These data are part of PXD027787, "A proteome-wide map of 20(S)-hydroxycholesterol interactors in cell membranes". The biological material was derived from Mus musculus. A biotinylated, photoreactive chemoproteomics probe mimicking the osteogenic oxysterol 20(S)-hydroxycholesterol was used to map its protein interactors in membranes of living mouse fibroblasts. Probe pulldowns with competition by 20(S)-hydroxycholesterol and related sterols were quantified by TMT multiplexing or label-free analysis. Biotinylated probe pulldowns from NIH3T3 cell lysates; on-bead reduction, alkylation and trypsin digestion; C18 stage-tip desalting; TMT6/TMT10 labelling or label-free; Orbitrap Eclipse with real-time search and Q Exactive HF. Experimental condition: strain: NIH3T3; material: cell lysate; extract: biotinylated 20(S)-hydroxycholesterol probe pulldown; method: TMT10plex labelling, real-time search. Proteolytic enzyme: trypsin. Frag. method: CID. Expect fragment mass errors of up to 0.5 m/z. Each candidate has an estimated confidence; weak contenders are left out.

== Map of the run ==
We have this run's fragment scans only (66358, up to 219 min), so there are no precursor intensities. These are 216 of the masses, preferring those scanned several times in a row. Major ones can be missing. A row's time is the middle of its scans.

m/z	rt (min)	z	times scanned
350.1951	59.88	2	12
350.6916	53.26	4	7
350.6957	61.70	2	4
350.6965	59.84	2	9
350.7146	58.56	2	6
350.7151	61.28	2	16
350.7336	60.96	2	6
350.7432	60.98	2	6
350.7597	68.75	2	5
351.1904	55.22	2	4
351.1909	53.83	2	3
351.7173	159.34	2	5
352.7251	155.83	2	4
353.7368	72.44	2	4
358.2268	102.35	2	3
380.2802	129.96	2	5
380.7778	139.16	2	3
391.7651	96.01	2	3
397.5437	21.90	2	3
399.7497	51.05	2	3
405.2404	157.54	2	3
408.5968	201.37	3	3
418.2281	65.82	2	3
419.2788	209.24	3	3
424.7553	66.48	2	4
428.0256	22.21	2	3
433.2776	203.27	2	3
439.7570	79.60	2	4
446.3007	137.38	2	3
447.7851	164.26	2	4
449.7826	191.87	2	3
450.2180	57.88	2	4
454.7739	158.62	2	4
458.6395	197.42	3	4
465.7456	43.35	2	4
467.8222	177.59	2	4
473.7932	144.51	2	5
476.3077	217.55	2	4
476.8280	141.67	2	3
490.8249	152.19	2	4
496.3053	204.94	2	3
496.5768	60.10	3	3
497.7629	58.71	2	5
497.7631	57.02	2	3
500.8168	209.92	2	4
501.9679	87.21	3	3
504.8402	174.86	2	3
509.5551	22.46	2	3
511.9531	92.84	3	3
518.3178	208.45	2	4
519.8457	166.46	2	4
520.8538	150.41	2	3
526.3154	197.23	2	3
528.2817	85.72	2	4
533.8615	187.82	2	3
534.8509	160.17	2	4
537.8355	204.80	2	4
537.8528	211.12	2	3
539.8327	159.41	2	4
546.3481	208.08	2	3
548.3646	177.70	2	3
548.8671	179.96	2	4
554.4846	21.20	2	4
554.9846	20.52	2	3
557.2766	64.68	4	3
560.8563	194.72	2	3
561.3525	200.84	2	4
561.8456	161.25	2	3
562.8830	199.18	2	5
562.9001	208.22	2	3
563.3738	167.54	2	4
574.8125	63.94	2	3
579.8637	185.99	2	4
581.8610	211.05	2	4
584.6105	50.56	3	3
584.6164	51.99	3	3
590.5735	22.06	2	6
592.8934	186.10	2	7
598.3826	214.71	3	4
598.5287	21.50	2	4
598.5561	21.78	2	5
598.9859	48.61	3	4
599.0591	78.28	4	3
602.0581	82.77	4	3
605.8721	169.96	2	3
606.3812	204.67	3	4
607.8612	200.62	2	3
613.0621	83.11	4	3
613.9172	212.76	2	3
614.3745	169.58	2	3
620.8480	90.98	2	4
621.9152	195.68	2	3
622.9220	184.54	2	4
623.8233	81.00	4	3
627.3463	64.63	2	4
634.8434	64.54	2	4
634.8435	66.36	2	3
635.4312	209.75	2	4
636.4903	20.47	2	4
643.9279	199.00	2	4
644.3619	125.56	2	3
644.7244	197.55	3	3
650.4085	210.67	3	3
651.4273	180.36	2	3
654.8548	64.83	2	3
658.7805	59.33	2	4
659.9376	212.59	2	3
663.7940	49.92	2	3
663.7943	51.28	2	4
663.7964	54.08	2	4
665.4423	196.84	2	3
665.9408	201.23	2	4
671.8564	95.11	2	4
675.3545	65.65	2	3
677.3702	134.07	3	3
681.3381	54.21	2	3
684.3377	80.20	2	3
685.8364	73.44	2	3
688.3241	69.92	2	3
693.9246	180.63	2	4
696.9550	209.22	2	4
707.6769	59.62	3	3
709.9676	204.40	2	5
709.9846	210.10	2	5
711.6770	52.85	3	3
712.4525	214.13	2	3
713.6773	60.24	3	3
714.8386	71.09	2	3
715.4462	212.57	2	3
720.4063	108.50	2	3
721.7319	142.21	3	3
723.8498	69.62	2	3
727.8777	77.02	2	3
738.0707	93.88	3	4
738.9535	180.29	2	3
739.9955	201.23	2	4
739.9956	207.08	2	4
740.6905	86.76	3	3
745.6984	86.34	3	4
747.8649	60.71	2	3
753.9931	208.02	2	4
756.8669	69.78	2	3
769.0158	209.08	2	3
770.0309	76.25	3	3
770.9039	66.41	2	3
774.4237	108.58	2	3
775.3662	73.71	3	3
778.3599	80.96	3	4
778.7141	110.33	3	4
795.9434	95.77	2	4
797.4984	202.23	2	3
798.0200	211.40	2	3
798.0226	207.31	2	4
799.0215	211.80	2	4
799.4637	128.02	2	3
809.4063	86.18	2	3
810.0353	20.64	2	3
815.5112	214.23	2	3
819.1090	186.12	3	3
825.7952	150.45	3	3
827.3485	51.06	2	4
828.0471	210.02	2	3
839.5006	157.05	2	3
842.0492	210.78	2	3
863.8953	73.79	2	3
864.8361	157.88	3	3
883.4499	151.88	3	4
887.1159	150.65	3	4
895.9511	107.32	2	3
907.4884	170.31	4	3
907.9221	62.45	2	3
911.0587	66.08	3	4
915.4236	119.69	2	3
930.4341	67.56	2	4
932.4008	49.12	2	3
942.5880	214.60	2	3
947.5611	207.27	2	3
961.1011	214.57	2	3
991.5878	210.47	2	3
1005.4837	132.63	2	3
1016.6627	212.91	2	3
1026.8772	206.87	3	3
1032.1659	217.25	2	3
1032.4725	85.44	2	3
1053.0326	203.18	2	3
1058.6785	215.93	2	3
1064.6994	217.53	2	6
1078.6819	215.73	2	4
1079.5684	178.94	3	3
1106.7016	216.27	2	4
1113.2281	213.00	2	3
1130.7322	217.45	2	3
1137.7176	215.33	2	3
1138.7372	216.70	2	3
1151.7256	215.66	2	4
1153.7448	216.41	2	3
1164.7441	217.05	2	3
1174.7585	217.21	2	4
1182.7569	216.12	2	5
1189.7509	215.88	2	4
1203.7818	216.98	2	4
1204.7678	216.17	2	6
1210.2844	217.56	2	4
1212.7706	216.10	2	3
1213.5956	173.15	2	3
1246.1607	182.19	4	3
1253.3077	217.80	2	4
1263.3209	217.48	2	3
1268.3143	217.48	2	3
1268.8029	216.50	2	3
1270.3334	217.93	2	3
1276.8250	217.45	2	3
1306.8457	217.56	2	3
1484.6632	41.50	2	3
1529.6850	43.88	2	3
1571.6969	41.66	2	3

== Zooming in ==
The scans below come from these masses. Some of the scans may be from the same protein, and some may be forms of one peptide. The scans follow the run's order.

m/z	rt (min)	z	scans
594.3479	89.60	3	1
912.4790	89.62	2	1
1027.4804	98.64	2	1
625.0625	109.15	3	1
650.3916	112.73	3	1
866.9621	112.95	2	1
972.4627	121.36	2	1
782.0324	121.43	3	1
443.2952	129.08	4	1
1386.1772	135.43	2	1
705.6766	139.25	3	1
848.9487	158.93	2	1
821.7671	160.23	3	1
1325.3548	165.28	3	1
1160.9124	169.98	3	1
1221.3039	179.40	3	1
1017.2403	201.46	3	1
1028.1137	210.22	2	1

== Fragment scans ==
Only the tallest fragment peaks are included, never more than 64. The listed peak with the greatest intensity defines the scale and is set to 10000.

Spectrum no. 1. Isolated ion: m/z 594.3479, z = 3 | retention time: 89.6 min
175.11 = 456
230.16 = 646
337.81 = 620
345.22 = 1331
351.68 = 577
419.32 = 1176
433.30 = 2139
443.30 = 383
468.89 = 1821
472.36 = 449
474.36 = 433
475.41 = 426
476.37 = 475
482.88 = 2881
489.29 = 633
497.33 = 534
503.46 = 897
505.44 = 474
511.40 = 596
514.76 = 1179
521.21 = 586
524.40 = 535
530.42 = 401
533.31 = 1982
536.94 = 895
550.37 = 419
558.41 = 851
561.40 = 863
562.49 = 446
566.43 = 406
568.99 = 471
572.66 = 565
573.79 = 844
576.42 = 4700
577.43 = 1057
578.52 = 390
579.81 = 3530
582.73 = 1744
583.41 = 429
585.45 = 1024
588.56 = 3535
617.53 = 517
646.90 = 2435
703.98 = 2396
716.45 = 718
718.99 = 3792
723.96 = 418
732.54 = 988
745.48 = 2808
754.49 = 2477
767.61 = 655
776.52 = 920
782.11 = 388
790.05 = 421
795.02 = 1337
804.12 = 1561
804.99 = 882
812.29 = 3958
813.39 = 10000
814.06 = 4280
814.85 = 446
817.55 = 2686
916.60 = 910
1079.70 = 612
Proposed peptides: {"(+229.16)-DK(+229.16)YVTVQNTVR": 0.99}
From: Acyl-coenzyme A thioesterase 9, mitochondrial (Acot9, Q9R0X4) (or a close relative)
Fragment matches:
mz,ion
175.11,y1
345.22,b1
433.30,b3²⁺
482.88,b4²⁺
489.29,y4
533.31,b5²⁺
573.79,b6-H2O²⁺
582.73,b6²⁺
588.56,parent-H2O³⁺
617.53,y5
646.90,b7²⁺
703.98,b8²⁺
716.45,y6
718.99,y10²⁺
745.48,b9-H2O²⁺
754.49,b9²⁺
795.02,b10-H2O²⁺
804.12,b10²⁺
817.55,y7
916.60,y8
1079.70,y9

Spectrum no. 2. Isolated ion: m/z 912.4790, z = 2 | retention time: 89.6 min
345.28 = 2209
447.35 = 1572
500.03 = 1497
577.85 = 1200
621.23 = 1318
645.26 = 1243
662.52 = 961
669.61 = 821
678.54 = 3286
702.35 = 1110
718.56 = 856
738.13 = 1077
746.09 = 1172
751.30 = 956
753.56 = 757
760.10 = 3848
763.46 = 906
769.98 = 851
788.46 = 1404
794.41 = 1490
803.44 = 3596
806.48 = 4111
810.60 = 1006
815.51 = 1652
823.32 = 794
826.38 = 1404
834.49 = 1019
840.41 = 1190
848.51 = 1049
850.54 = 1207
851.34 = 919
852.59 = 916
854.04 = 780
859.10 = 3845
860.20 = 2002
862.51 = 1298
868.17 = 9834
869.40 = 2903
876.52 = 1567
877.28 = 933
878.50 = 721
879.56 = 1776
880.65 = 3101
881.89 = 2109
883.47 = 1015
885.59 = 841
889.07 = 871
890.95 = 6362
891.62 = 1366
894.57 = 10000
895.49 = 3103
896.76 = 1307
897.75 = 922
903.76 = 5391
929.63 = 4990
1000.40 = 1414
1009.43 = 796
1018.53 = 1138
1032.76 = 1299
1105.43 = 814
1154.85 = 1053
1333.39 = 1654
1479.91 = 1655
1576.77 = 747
Proposed peptides: {"(+229.16)-DK(+229.16)LNPQSNYSEA": 0.99}
From: Neuropilin-1 (Nrp1, P97333)
Fragment matches:
mz,ion
345.28,b1
678.54,b8²⁺
760.10,b9²⁺
803.44,b10²⁺
815.51,b3
868.17,b11²⁺
895.49,y8
903.76,parent-H2O²⁺
929.63,b4
1009.43,y9
1154.85,b6
1479.91,y11

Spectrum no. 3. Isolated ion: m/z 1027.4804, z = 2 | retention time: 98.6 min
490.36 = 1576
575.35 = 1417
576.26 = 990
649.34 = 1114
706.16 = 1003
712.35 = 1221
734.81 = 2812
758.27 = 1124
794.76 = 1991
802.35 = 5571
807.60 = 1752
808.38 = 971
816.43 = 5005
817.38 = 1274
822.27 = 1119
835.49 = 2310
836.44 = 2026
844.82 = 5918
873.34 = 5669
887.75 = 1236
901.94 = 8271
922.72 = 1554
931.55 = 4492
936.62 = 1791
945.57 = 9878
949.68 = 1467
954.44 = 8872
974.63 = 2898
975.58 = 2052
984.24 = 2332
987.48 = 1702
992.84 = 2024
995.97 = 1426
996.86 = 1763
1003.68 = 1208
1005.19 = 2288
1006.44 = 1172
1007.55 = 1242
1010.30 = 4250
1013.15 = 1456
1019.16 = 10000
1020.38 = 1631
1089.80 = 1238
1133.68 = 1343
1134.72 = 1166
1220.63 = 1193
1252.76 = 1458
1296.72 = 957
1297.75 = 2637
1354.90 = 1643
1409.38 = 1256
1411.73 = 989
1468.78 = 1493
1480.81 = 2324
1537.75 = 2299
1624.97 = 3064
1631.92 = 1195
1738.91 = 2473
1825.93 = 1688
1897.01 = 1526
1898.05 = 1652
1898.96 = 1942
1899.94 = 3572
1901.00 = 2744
Proposed peptides: {"(+229.16)-SNSGPYR(+28.03)GGYGGGYGGGSF": 0.80}
From: Heterogeneous nuclear ribonucleoprotein A0 (Hnrnpa0, Q9CX86), if the peptide is right
Fragment matches:
mz,ion
490.36,a3
575.35,b4
758.27,y9
835.49,b6
844.82,b15²⁺
873.34,b16²⁺
1133.68,b9
1134.72,b9 iso1
1296.72,b10

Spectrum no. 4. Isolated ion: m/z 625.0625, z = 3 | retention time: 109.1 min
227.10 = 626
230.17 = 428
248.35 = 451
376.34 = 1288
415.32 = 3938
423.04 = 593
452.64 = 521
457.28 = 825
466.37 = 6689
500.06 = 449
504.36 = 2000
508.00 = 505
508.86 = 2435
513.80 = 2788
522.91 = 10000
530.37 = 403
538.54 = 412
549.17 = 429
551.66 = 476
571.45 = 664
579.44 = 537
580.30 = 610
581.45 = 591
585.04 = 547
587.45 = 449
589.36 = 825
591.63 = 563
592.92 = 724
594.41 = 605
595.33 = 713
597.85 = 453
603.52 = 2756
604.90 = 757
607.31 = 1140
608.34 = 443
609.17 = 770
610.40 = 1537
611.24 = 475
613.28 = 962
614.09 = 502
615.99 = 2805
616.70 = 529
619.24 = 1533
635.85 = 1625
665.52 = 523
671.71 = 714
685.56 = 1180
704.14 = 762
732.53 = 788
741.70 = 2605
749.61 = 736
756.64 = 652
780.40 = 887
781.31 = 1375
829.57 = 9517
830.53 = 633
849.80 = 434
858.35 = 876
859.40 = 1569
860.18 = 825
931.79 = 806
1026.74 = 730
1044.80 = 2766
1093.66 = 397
Proposed peptides: {"(+229.16)-K(+229.16)VSASIPEVQK(+229.16)": 0.99}
From: Inverted formin-2 (Inf2, Q0GNC1)
Fragment matches:
mz,ion
376.34,y1
415.32,y5²⁺
457.28,b5-H2O²⁺
466.37,b5²⁺
504.36,y2
522.91,b6²⁺
571.45,b7²⁺
587.45,b1
594.41,y9²⁺
603.52,y3
619.24,parent-H2O³⁺
635.85,b8²⁺
685.56,b9²⁺
732.53,y4
749.61,b10²⁺
756.64,b3-NH3
829.57,y5
830.53,y5 iso1
931.79,b5
1026.74,b6-H2O
1044.80,b6

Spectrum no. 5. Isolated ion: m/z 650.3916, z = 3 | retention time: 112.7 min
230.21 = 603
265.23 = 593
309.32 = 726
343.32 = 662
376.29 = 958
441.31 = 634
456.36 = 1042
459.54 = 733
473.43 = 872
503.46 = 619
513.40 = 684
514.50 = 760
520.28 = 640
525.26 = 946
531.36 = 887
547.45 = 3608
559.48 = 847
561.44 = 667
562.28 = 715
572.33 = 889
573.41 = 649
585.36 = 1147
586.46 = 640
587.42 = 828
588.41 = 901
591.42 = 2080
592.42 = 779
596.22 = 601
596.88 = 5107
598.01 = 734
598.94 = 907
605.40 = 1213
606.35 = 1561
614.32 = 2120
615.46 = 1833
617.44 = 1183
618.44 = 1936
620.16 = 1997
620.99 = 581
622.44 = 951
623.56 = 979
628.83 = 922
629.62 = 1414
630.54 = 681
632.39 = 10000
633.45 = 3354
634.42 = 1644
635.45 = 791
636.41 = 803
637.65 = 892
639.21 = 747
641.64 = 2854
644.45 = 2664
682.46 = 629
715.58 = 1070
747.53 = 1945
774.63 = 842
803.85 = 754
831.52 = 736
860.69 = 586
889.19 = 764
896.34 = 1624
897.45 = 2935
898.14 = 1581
Proposed peptides: {"(+229.16)-LLPEK(+229.16)HEIENLR": 0.90}
From: Inverted formin-2 (Inf2, Q0GNC1)
Fragment matches:
mz,ion
343.32,b1
456.36,b2
531.36,y4
682.46,b4
747.53,y10²⁺
774.63,b9²⁺
831.52,b10²⁺

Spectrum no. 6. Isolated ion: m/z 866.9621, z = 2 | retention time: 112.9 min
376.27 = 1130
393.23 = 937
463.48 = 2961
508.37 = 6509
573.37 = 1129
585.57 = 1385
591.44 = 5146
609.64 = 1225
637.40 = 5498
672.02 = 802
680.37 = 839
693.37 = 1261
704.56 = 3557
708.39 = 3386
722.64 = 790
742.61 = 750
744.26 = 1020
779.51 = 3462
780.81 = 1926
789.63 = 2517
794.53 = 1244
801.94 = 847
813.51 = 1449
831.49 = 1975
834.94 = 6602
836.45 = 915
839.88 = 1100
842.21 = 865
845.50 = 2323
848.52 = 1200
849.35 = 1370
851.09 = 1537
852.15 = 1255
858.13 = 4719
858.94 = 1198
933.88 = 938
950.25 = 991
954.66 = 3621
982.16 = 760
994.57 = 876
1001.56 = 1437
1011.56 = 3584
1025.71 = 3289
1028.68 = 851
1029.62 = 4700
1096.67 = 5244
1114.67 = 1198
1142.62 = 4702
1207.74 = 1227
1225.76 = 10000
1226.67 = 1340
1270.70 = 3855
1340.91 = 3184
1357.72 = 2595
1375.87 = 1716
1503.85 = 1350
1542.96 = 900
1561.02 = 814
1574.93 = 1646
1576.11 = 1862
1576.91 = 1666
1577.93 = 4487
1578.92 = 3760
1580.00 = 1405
Proposed peptides: {"(+229.16)-YDEAASYIQSK(+229.16)": 0.99}
From: Guanine nucleotide-binding protein G(i) subunit alpha-2 (Gnai2, P08752)
Fragment matches:
mz,ion
376.27,y1
393.23,b1
463.48,y2
508.37,b2
573.37,y3-H2O
591.44,y3
637.40,b3
680.37,a4
704.56,y4
708.39,b4
779.51,b5
848.52,b6-H2O
858.13,parent-H2O²⁺
954.66,y6
1001.56,a7
1011.56,b7-H2O
1025.71,y7
1029.62,b7
1096.67,y8
1114.67,a8
1142.62,b8
1207.74,y9-H2O
1225.76,y9
1226.67,y9 iso1
1270.70,b9
1340.91,y10
1357.72,b10

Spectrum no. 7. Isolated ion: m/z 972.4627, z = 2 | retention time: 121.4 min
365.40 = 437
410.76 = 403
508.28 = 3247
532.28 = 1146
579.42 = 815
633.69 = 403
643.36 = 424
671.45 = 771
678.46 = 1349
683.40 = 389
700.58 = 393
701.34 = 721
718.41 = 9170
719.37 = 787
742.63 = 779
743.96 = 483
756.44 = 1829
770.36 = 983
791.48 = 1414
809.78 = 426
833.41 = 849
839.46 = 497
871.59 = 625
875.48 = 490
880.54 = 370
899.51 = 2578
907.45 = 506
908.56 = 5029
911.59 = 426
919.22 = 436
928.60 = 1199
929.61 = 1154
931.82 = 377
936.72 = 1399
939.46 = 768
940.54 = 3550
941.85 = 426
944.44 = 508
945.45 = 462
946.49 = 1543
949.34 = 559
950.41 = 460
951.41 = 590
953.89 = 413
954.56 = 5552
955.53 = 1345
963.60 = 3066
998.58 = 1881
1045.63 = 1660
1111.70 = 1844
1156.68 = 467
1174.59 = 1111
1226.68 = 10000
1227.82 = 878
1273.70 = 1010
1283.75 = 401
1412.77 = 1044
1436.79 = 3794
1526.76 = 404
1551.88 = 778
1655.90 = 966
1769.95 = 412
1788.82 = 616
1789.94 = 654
Proposed peptides: {"(+229.16)-YDYVEVIDGENEGGR": 0.99}
From: Neuropilin-1 (Nrp1, P97333)
Fragment matches:
mz,ion
365.40,a1
508.28,b2
532.28,y5
671.45,b3
701.34,y7-NH3
718.41,y7
719.37,y7 iso1
770.36,b4
833.41,y8
871.59,a5
899.51,b5
946.49,y9
963.60,parent-H2O²⁺
998.58,b6
1045.63,y10
1111.70,b7
1156.68,y11-H2O
1174.59,y11
1226.68,b8
1227.82,b8 iso1
1273.70,y12
1283.75,b9
1412.77,b10
1436.79,y13
1526.76,b11
1551.88,y14
1655.90,b12
1769.95,b14

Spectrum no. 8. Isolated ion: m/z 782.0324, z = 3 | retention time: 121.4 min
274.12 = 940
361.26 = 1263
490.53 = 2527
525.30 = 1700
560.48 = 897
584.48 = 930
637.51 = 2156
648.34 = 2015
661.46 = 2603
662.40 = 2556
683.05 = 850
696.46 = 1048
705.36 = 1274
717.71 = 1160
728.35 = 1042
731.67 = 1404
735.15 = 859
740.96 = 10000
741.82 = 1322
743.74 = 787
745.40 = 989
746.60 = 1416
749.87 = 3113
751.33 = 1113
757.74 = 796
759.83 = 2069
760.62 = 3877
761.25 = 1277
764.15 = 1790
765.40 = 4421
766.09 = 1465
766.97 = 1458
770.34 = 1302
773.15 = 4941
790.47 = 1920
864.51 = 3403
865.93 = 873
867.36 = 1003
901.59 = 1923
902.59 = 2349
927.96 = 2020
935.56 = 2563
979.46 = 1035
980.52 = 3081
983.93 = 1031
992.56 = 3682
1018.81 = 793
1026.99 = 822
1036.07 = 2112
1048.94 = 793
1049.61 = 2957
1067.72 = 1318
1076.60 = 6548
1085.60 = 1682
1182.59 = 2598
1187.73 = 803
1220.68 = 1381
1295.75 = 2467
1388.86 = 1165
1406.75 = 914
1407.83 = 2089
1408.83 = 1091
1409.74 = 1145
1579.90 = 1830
Proposed peptides: {"(+229.16)-DEYDDLSDLNAVQM(+15.99)ESVR": 0.99}
From: Membrane-associated progesterone receptor component 2 (Pgrmc2, Q80UU9)
Fragment matches:
mz,ion
361.26,y3
525.30,y9²⁺
637.51,y5 or b3
648.34,b9²⁺
683.05,y12²⁺
696.46,b10-H2O²⁺
705.36,b10²⁺
740.96,b11²⁺
765.40,y6
790.47,b12²⁺
864.51,y7
867.36,b5
927.96,b14²⁺
935.56,y8
980.52,b6
992.56,b15²⁺
1036.07,b16²⁺
1049.61,y9
1076.60,b17-H2O²⁺
1085.60,b17²⁺
1182.59,b8
1295.75,b9
1409.74,b10
1579.90,b12

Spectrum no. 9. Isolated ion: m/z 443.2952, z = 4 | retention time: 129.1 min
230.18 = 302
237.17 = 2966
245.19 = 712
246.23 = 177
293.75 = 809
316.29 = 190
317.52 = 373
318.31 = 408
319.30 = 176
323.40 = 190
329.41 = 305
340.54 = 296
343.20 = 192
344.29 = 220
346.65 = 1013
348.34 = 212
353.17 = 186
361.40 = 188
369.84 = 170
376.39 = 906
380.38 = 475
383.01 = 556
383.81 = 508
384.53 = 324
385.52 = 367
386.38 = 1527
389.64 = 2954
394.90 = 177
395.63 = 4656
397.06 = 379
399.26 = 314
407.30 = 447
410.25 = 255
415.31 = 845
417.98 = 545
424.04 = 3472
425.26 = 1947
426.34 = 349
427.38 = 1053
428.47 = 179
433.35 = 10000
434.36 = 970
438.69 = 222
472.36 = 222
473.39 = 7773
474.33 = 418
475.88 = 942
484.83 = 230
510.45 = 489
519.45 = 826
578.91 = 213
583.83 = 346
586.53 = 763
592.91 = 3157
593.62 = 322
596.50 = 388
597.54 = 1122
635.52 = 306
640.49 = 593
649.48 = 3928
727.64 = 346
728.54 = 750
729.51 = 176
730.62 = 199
Proposed peptides: {"(+229.16)-K(+229.16)LLHSFLPK(+229.16)": 0.99}
From: Acyl-coenzyme A thioesterase 9, mitochondrial (Acot9, Q9R0X4) (or a close relative)
Fragment matches:
mz,ion
237.17,y2²⁺
293.75,y3²⁺
376.39,y1
395.63,y8³⁺ or b6³⁺
433.35,b7³⁺
473.39,y2
474.33,y2 iso1
475.88,b4²⁺
519.45,b5²⁺
586.53,y3
649.48,b7²⁺

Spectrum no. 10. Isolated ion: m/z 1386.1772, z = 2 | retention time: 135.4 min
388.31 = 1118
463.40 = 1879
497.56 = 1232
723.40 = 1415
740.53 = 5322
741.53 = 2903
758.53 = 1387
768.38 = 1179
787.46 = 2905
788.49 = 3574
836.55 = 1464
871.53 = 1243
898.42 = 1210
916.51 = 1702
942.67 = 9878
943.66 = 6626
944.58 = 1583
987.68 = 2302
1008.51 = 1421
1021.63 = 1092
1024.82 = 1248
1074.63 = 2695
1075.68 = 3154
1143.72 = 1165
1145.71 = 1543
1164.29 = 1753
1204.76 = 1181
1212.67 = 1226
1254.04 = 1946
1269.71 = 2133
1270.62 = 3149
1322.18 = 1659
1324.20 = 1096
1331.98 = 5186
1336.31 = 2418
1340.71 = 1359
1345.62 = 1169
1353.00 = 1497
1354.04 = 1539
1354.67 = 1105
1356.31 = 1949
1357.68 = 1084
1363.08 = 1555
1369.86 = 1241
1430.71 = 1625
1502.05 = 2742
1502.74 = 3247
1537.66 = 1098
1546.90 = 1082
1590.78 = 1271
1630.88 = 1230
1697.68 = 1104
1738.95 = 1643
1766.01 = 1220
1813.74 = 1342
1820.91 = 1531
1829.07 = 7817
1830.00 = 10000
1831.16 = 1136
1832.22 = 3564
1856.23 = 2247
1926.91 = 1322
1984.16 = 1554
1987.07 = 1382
Proposed peptides: {"(+229.16)-LGPQDSDPTEANLESAEPELC(+57.02)IR with an M+1 precursor": 0.90}
From: Inverted formin-2 (Inf2, Q0GNC1)
Fragment matches:
mz,ion
497.56,b3
723.40,b5-NH3
740.53,b5
741.53,b5 iso1
787.46,y6
916.51,y7
942.67,b7
943.66,b7 iso1
987.68,y8
1021.63,b8-H2O
1074.63,y9
1269.71,b10
1340.71,b11
1430.71,y12
1502.05,y13
1630.88,y14
1766.01,b15-H2O
1829.07,y16
1830.00,y16 iso1
1926.91,y17-NH3
1984.16,b17

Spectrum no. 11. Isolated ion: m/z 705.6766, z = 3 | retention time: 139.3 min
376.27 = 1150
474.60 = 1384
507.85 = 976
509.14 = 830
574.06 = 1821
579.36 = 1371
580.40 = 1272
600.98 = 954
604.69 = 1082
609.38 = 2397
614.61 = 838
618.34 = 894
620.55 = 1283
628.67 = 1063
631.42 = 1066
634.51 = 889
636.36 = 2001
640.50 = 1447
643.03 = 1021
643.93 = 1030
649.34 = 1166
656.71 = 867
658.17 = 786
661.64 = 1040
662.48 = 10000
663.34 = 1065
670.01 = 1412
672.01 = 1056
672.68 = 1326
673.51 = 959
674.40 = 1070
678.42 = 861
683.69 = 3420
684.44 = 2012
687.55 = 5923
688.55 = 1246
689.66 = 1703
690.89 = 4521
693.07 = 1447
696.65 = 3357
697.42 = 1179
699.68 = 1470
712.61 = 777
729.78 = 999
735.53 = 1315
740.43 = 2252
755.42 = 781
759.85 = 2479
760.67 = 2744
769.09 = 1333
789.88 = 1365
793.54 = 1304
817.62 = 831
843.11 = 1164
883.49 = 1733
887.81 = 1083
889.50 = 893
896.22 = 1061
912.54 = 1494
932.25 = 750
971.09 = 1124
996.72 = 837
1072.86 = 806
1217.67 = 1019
Proposed peptides: {"(+229.16)-WPDFNQEAYVGGTM(+15.99)VR": 0.90}
From: Polypeptide N-acetylgalactosaminyltransferase 2 (Galnt2, Q6PB93)
Fragment matches:
mz,ion
579.36,y5
609.38,b8²⁺
618.34,y6-H2O
636.36,y6
690.89,b9²⁺
735.53,y7
740.43,b10²⁺
769.09,b11²⁺
889.50,b5
971.09,b15²⁺
1217.67,b8

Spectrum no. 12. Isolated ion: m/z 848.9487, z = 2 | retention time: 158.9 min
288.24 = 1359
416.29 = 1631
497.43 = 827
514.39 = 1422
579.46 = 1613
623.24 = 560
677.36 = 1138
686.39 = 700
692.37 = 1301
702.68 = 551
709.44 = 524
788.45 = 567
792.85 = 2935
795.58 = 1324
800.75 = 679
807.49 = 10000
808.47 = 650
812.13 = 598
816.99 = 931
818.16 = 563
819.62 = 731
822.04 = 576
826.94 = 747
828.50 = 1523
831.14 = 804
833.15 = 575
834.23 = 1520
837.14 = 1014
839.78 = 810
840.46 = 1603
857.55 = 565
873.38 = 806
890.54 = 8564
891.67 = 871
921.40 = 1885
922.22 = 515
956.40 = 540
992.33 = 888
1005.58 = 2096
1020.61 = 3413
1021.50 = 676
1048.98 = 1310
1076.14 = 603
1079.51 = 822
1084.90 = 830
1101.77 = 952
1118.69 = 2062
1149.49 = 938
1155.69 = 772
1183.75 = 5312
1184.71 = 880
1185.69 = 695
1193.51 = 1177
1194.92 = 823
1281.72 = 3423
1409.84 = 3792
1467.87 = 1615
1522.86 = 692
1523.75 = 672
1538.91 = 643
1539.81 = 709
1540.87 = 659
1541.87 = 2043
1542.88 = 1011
Proposed peptides: {"(+229.16)-WYLDNVYPELR": 0.99}
From: Polypeptide N-acetylgalactosaminyltransferase 2 (Galnt2, Q6PB93)
Fragment matches:
mz,ion
288.24,y2
416.29,b1
497.43,y4-NH3
514.39,y4
579.46,b2
677.36,y5
692.37,b3
807.49,b4
808.47,b4 iso1
890.54,y7
891.67,y7 iso1
921.40,b5
922.22,b5 iso1
1005.58,y8
1020.61,b6
1021.50,b6 iso1
1118.69,y9
1155.69,a7
1183.75,b7
1184.71,b7 iso1
1281.72,y10
1409.84,b9
1522.86,b10
1523.75,b10 iso1

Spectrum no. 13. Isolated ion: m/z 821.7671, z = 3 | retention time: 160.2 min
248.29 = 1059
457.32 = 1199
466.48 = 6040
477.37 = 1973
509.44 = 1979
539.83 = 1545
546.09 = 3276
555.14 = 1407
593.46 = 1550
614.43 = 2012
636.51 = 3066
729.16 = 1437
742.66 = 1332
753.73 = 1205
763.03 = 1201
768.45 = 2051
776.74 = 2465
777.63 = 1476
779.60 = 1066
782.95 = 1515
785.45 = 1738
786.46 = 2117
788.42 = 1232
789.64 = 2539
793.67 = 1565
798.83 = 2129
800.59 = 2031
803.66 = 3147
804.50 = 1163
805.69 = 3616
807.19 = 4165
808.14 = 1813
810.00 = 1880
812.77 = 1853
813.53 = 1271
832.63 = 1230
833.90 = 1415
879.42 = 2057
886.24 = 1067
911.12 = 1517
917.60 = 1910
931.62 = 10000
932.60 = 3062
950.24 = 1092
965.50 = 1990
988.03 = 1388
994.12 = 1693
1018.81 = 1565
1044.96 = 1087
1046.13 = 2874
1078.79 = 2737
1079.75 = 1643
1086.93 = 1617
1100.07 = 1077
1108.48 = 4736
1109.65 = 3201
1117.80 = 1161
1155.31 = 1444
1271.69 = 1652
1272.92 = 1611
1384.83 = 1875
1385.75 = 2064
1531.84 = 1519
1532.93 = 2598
Proposed peptides: {"(+229.16)-TYVGPMTEYLFPGYHTK(+229.16) with an M+1 precursor": 0.99}
From: Multifunctional procollagen lysine hydroxylase and glycosyltransferase LH3 (Plod3, Q9R0E1)
Fragment matches:
mz,ion
466.48,y6²⁺ or a2
477.37,y2
539.83,y7²⁺
546.09,b8-H2O²⁺
555.14,b8²⁺
593.46,b3
614.43,y3
636.51,b9²⁺
742.66,y10²⁺
931.62,y6
932.60,y6 iso1
1078.79,y7
1079.75,y7 iso1
1108.48,b8
1109.65,b8 iso1
1271.69,b9
1384.83,b10
1531.84,b11

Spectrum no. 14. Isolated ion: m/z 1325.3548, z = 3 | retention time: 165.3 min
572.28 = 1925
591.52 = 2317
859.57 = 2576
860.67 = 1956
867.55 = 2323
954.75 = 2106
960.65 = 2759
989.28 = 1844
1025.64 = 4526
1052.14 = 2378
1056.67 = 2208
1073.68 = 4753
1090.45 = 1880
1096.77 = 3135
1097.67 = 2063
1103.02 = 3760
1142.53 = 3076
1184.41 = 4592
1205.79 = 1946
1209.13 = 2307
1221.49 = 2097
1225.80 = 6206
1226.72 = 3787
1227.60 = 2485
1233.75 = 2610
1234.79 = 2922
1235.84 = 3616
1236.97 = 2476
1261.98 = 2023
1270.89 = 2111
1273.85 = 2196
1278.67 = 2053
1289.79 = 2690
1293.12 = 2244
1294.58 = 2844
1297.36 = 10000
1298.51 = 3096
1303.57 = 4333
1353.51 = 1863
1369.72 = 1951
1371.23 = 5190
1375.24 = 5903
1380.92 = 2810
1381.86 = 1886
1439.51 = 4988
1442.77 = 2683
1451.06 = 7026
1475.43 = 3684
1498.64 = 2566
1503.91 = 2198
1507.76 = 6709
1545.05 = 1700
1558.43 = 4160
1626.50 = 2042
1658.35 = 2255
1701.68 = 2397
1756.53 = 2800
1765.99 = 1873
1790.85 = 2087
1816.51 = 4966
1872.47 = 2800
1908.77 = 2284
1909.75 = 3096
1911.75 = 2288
Relative to scan 6, this peptide measures about 2241.13 Da heavier. Shared peaks include that scan's y3, y6, y7, y8 and y9.
Proposed peptides: {"(+229.16)-ITQSSLTIC(+57.02)FPEYTGAN(+0.98)K(+229.16)YDEAASYIQSK(+229.16)": 0.65}
From: Guanine nucleotide-binding protein G(i) subunit alpha-2 (Gnai2, P08752), if the peptide is right
Fragment matches:
mz,ion
572.28,b3
591.52,y3
859.57,b6
867.55,y5
954.75,y6
960.65,b7
1025.64,y7
1056.67,b8-NH3
1073.68,b8
1096.77,y8
1097.67,y8 iso1
1103.02,y16²⁺
1225.80,y9
1226.72,y9 iso1
1233.75,b9
1371.23,y20²⁺
1375.24,b20²⁺
1380.92,b10
1381.86,b10 iso1
1451.06,y21²⁺
1475.43,b22²⁺
1503.91,y11
1507.76,y22²⁺
1558.43,y23²⁺
1658.35,y25²⁺
1756.53,b27²⁺
1765.99,y27²⁺
1816.51,y28²⁺

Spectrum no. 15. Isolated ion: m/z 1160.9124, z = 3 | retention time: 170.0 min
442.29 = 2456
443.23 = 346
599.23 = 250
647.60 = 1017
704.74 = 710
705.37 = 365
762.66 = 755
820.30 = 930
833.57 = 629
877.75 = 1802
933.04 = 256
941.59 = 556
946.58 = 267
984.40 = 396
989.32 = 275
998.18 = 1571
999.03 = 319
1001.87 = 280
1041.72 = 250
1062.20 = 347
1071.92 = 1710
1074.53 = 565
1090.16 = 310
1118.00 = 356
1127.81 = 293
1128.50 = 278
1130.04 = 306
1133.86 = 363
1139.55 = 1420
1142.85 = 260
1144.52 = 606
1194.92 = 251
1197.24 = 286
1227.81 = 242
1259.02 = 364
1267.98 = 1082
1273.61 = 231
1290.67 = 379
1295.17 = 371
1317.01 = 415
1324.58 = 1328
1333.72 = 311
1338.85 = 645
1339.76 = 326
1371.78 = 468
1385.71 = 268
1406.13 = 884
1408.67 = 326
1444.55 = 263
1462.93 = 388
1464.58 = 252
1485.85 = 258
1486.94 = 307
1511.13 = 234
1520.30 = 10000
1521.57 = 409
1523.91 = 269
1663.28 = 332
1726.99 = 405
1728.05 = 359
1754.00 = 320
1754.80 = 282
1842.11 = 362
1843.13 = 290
Proposed peptides: {"(+229.16)-QWN(+0.98)YK(+229.16)DDDDDQLFYTQLYLDPGLR": 0.50, "(+229.16)-Q(+0.98)WNYK(+229.16)DDDDDQLFYTQLYLDPGLR": 0.20, "(+229.16)-QWNYK(+229.16)DDDDDQLFYTQLYLDPGLR with an M+1 precursor": 0.10, "(+229.16)-QWNYK(+229.16)DDDDDQ(+0.98)LFYTQLYLDPGLR": 0.05}
From: Multifunctional procollagen lysine hydroxylase and glycosyltransferase LH3 (Plod3, Q9R0E1)
Fragment matches, taking the likeliest candidate:
mz,ion
442.29,y4
443.23,y4 iso1
705.37,b7²⁺
820.30,b9²⁺
833.57,y7
877.75,b10²⁺
946.58,y8
998.18,b12²⁺
1071.92,b13²⁺
1074.53,y9
1267.98,b16²⁺
1324.58,b17²⁺
1338.85,y11
1339.76,y11 iso1
1406.13,b18²⁺
1462.93,b19²⁺
1485.85,y12
1520.30,b20²⁺
1726.99,y14
1728.05,y14 iso1
1842.11,y15
1843.13,y15 iso1

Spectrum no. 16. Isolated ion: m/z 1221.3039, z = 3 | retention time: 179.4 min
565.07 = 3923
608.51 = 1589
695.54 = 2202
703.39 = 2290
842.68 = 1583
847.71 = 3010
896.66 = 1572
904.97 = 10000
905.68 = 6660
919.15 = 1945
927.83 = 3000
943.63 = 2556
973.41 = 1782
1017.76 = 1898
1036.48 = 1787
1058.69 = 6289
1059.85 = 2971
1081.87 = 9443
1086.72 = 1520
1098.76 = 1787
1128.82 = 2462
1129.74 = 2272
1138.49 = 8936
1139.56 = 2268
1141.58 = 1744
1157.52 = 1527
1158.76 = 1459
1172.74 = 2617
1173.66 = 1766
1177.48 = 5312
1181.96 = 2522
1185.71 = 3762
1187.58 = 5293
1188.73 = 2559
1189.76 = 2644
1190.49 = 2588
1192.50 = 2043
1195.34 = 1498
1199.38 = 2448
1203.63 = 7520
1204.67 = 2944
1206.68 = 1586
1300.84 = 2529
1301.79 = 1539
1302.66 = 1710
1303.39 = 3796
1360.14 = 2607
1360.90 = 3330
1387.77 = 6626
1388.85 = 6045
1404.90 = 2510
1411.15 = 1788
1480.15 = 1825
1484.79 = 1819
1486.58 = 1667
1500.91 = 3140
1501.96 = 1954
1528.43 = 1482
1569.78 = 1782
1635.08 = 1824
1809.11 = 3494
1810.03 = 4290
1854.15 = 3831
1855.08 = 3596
Proposed peptides: {"(+229.16)-K(+229.16)LELADYLC(+57.02)EDPQQLSLEDTFSTMK(+229.16)": 0.99}
From: Inverted formin-2 (Inf2, Q0GNC1)
Fragment matches:
mz,ion
565.07,b6²⁺
608.51,y3
695.54,y4
703.39,b8²⁺
842.68,y5
847.71,b10²⁺
904.97,b11²⁺
927.83,y14²⁺
943.63,y6
1017.76,b13²⁺
1058.69,y7
1059.85,y7 iso1
1081.87,b14²⁺
1128.82,b6
1138.49,b15²⁺
1172.74,b16-H2O²⁺
1181.96,b16²⁺
1187.58,y8
1188.73,y8 iso1
1300.84,y9
1301.79,y9 iso1
1302.66,b18²⁺
1360.90,y21²⁺
1387.77,y10
1388.85,y10 iso1
1404.90,b8
1411.15,b20²⁺
1500.91,y11
1501.96,y11 iso1
1635.08,b24-H2O²⁺
1809.11,b11
1810.03,b11 iso1
1854.15,y14
1855.08,y14 iso1

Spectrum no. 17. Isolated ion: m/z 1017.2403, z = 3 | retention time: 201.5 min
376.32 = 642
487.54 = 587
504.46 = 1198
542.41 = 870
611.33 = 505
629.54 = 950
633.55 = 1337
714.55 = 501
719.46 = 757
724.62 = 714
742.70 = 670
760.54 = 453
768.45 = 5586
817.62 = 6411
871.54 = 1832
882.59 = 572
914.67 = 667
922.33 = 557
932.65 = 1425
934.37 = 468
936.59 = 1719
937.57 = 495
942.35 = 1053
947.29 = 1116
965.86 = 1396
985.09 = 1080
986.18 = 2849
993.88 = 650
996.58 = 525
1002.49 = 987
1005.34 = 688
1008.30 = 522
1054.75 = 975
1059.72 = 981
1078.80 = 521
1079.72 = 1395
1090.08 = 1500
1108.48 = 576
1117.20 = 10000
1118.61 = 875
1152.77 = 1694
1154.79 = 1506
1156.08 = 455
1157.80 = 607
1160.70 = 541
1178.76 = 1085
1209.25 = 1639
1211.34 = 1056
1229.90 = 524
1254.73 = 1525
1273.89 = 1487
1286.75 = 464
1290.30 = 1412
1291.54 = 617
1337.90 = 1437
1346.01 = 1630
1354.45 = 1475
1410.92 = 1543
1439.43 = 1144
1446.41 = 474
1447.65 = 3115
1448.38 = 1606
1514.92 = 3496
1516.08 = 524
Proposed peptides: {"(+229.16)-LQASIEASQELDK(+229.16)VFDAIEQK(+229.16)": 0.99}
From: Inverted formin-2 (Inf2, Q0GNC1)
Fragment matches:
mz,ion
376.32,y1
504.46,y2
542.41,b3
629.54,b4
633.55,y3
714.55,a5
724.62,b5-H2O
742.70,b5
768.45,y9²⁺
817.62,y5
871.54,b6
882.59,y11²⁺
932.65,y6
936.59,b13²⁺
947.29,y12²⁺
986.18,b14²⁺
1054.75,y14²⁺
1059.72,b15²⁺
1079.72,y7
1090.08,y15²⁺
1117.20,b16²⁺
1152.77,b17²⁺
1154.79,y16²⁺
1157.80,b9
1160.70,y8-H2O
1178.76,y8
1209.25,b18²⁺
1211.34,y17²⁺
1254.73,y18²⁺
1273.89,b19²⁺
1286.75,b10
1290.30,y19²⁺
1337.90,b20²⁺
1354.45,y20²⁺
1514.92,b12
1516.08,b12 iso1

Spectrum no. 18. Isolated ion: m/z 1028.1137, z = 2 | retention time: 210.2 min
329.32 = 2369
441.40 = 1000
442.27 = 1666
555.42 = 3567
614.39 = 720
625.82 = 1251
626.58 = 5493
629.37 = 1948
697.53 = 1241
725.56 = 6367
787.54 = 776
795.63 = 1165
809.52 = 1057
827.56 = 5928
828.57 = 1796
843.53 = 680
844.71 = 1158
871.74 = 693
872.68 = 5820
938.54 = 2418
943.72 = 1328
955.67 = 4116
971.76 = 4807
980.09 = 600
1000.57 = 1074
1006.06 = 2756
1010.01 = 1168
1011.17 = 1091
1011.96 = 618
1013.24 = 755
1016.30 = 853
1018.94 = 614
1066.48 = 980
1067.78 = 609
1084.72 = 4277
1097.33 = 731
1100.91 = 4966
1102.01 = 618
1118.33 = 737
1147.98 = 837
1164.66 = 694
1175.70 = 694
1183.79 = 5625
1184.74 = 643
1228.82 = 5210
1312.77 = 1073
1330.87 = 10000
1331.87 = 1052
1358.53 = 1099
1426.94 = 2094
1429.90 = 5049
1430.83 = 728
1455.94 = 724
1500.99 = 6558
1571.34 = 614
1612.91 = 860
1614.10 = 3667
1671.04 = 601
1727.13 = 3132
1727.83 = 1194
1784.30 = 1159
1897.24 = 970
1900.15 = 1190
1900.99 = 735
Proposed peptides: {"(+229.16)-VLLAVFVEQPTPFLPR": 0.99}
From: Multifunctional procollagen lysine hydroxylase and glycosyltransferase LH3 (Plod3, Q9R0E1)
Fragment matches:
mz,ion
329.32,b1
442.27,b2
555.42,b3
626.58,b4
629.37,y5
697.53,a5
725.56,b5
809.52,y7-H2O
827.56,y7
828.57,y7 iso1
844.71,a6
872.68,b6
938.54,y8-NH3
943.72,a7
955.67,y8
971.76,b7
1067.78,y9-NH3
1084.72,y9
1100.91,b8
1102.01,b8 iso1
1183.79,y10
1184.74,y10 iso1
1228.82,b9
1312.77,y11-H2O
1330.87,y11
1331.87,y11 iso1
1426.94,b11
1429.90,y12
1430.83,y12 iso1
1500.99,y13
1614.10,y14
1671.04,b13
1727.13,y15
1784.30,b14

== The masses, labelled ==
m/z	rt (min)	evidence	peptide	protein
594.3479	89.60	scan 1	(+229.16)-DK(+229.16)YVTVQNTVR	Acot9 (or a close relative)
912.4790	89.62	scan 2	(+229.16)-DK(+229.16)LNPQSNYSEA	Nrp1
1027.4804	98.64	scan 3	(+229.16)-SNSGPYR(+28.03)GGYGGGYGGGSF (uncertain)	Hnrnpa0, if the peptide is right
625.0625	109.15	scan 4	(+229.16)-K(+229.16)VSASIPEVQK(+229.16)	Inf2
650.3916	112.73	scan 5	(+229.16)-LLPEK(+229.16)HEIENLR	Inf2
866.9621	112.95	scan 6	(+229.16)-YDEAASYIQSK(+229.16)	Gnai2
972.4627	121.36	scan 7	(+229.16)-YDYVEVIDGENEGGR	Nrp1
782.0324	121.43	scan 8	(+229.16)-DEYDDLSDLNAVQM(+15.99)ESVR	Pgrmc2
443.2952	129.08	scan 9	(+229.16)-K(+229.16)LLHSFLPK(+229.16)	Acot9 (or a close relative)
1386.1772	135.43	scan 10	(+229.16)-LGPQDSDPTEANLESAEPELC(+57.02)IR with an M+1 precursor	Inf2
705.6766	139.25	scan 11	(+229.16)-WPDFNQEAYVGGTM(+15.99)VR	Galnt2
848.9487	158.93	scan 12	(+229.16)-WYLDNVYPELR	Galnt2
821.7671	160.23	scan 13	(+229.16)-TYVGPMTEYLFPGYHTK(+229.16) with an M+1 precursor	Plod3
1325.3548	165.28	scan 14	(+229.16)-ITQSSLTIC(+57.02)FPEYTGAN(+0.98)K(+229.16)YDEAASYIQSK(+229.16) (uncertain)	Gnai2, if the peptide is right
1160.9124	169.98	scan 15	(+229.16)-QWN(+0.98)YK(+229.16)DDDDDQLFYTQLYLDPGLR (uncertain)	Plod3
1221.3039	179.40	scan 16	(+229.16)-K(+229.16)LELADYLC(+57.02)EDPQQLSLEDTFSTMK(+229.16)	Inf2
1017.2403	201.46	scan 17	(+229.16)-LQASIEASQELDK(+229.16)VFDAIEQK(+229.16)	Inf2
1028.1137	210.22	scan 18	(+229.16)-VLLAVFVEQPTPFLPR	Plod3

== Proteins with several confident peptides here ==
- Scans 1 and 9: 2 peptides of Acyl-coenzyme A thioesterase 9, mitochondrial (Acot9, Q9R0X4). These scans cover residues 64-72 and 101-111 of its 439 residues. Each could also come from a close relative.
- Scans 2 and 7: 2 peptides of Neuropilin-1 (Nrp1, P97333). These scans cover residues 84-98 and 912-923 of its 923 residues.
- Scans 4, 5, 10, 16 and 17: 5 peptides of Inverted formin-2 (Inf2, Q0GNC1). These scans cover residues 18-40, 711-722, 886-896 and 902-947 of its 1273 residues.
- Scans 11 and 12: 2 peptides of Polypeptide N-acetylgalactosaminyltransferase 2 (Galnt2, Q6PB93). These scans cover residues 77-92 and 427-437 of its 570 residues.
- Scans 13, 15 and 18: 3 peptides of Multifunctional procollagen lysine hydroxylase and glycosyltransferase LH3 (Plod3, Q9R0E1). These scans cover residues 185-208, 301-316 and 632-648 of its 741 residues.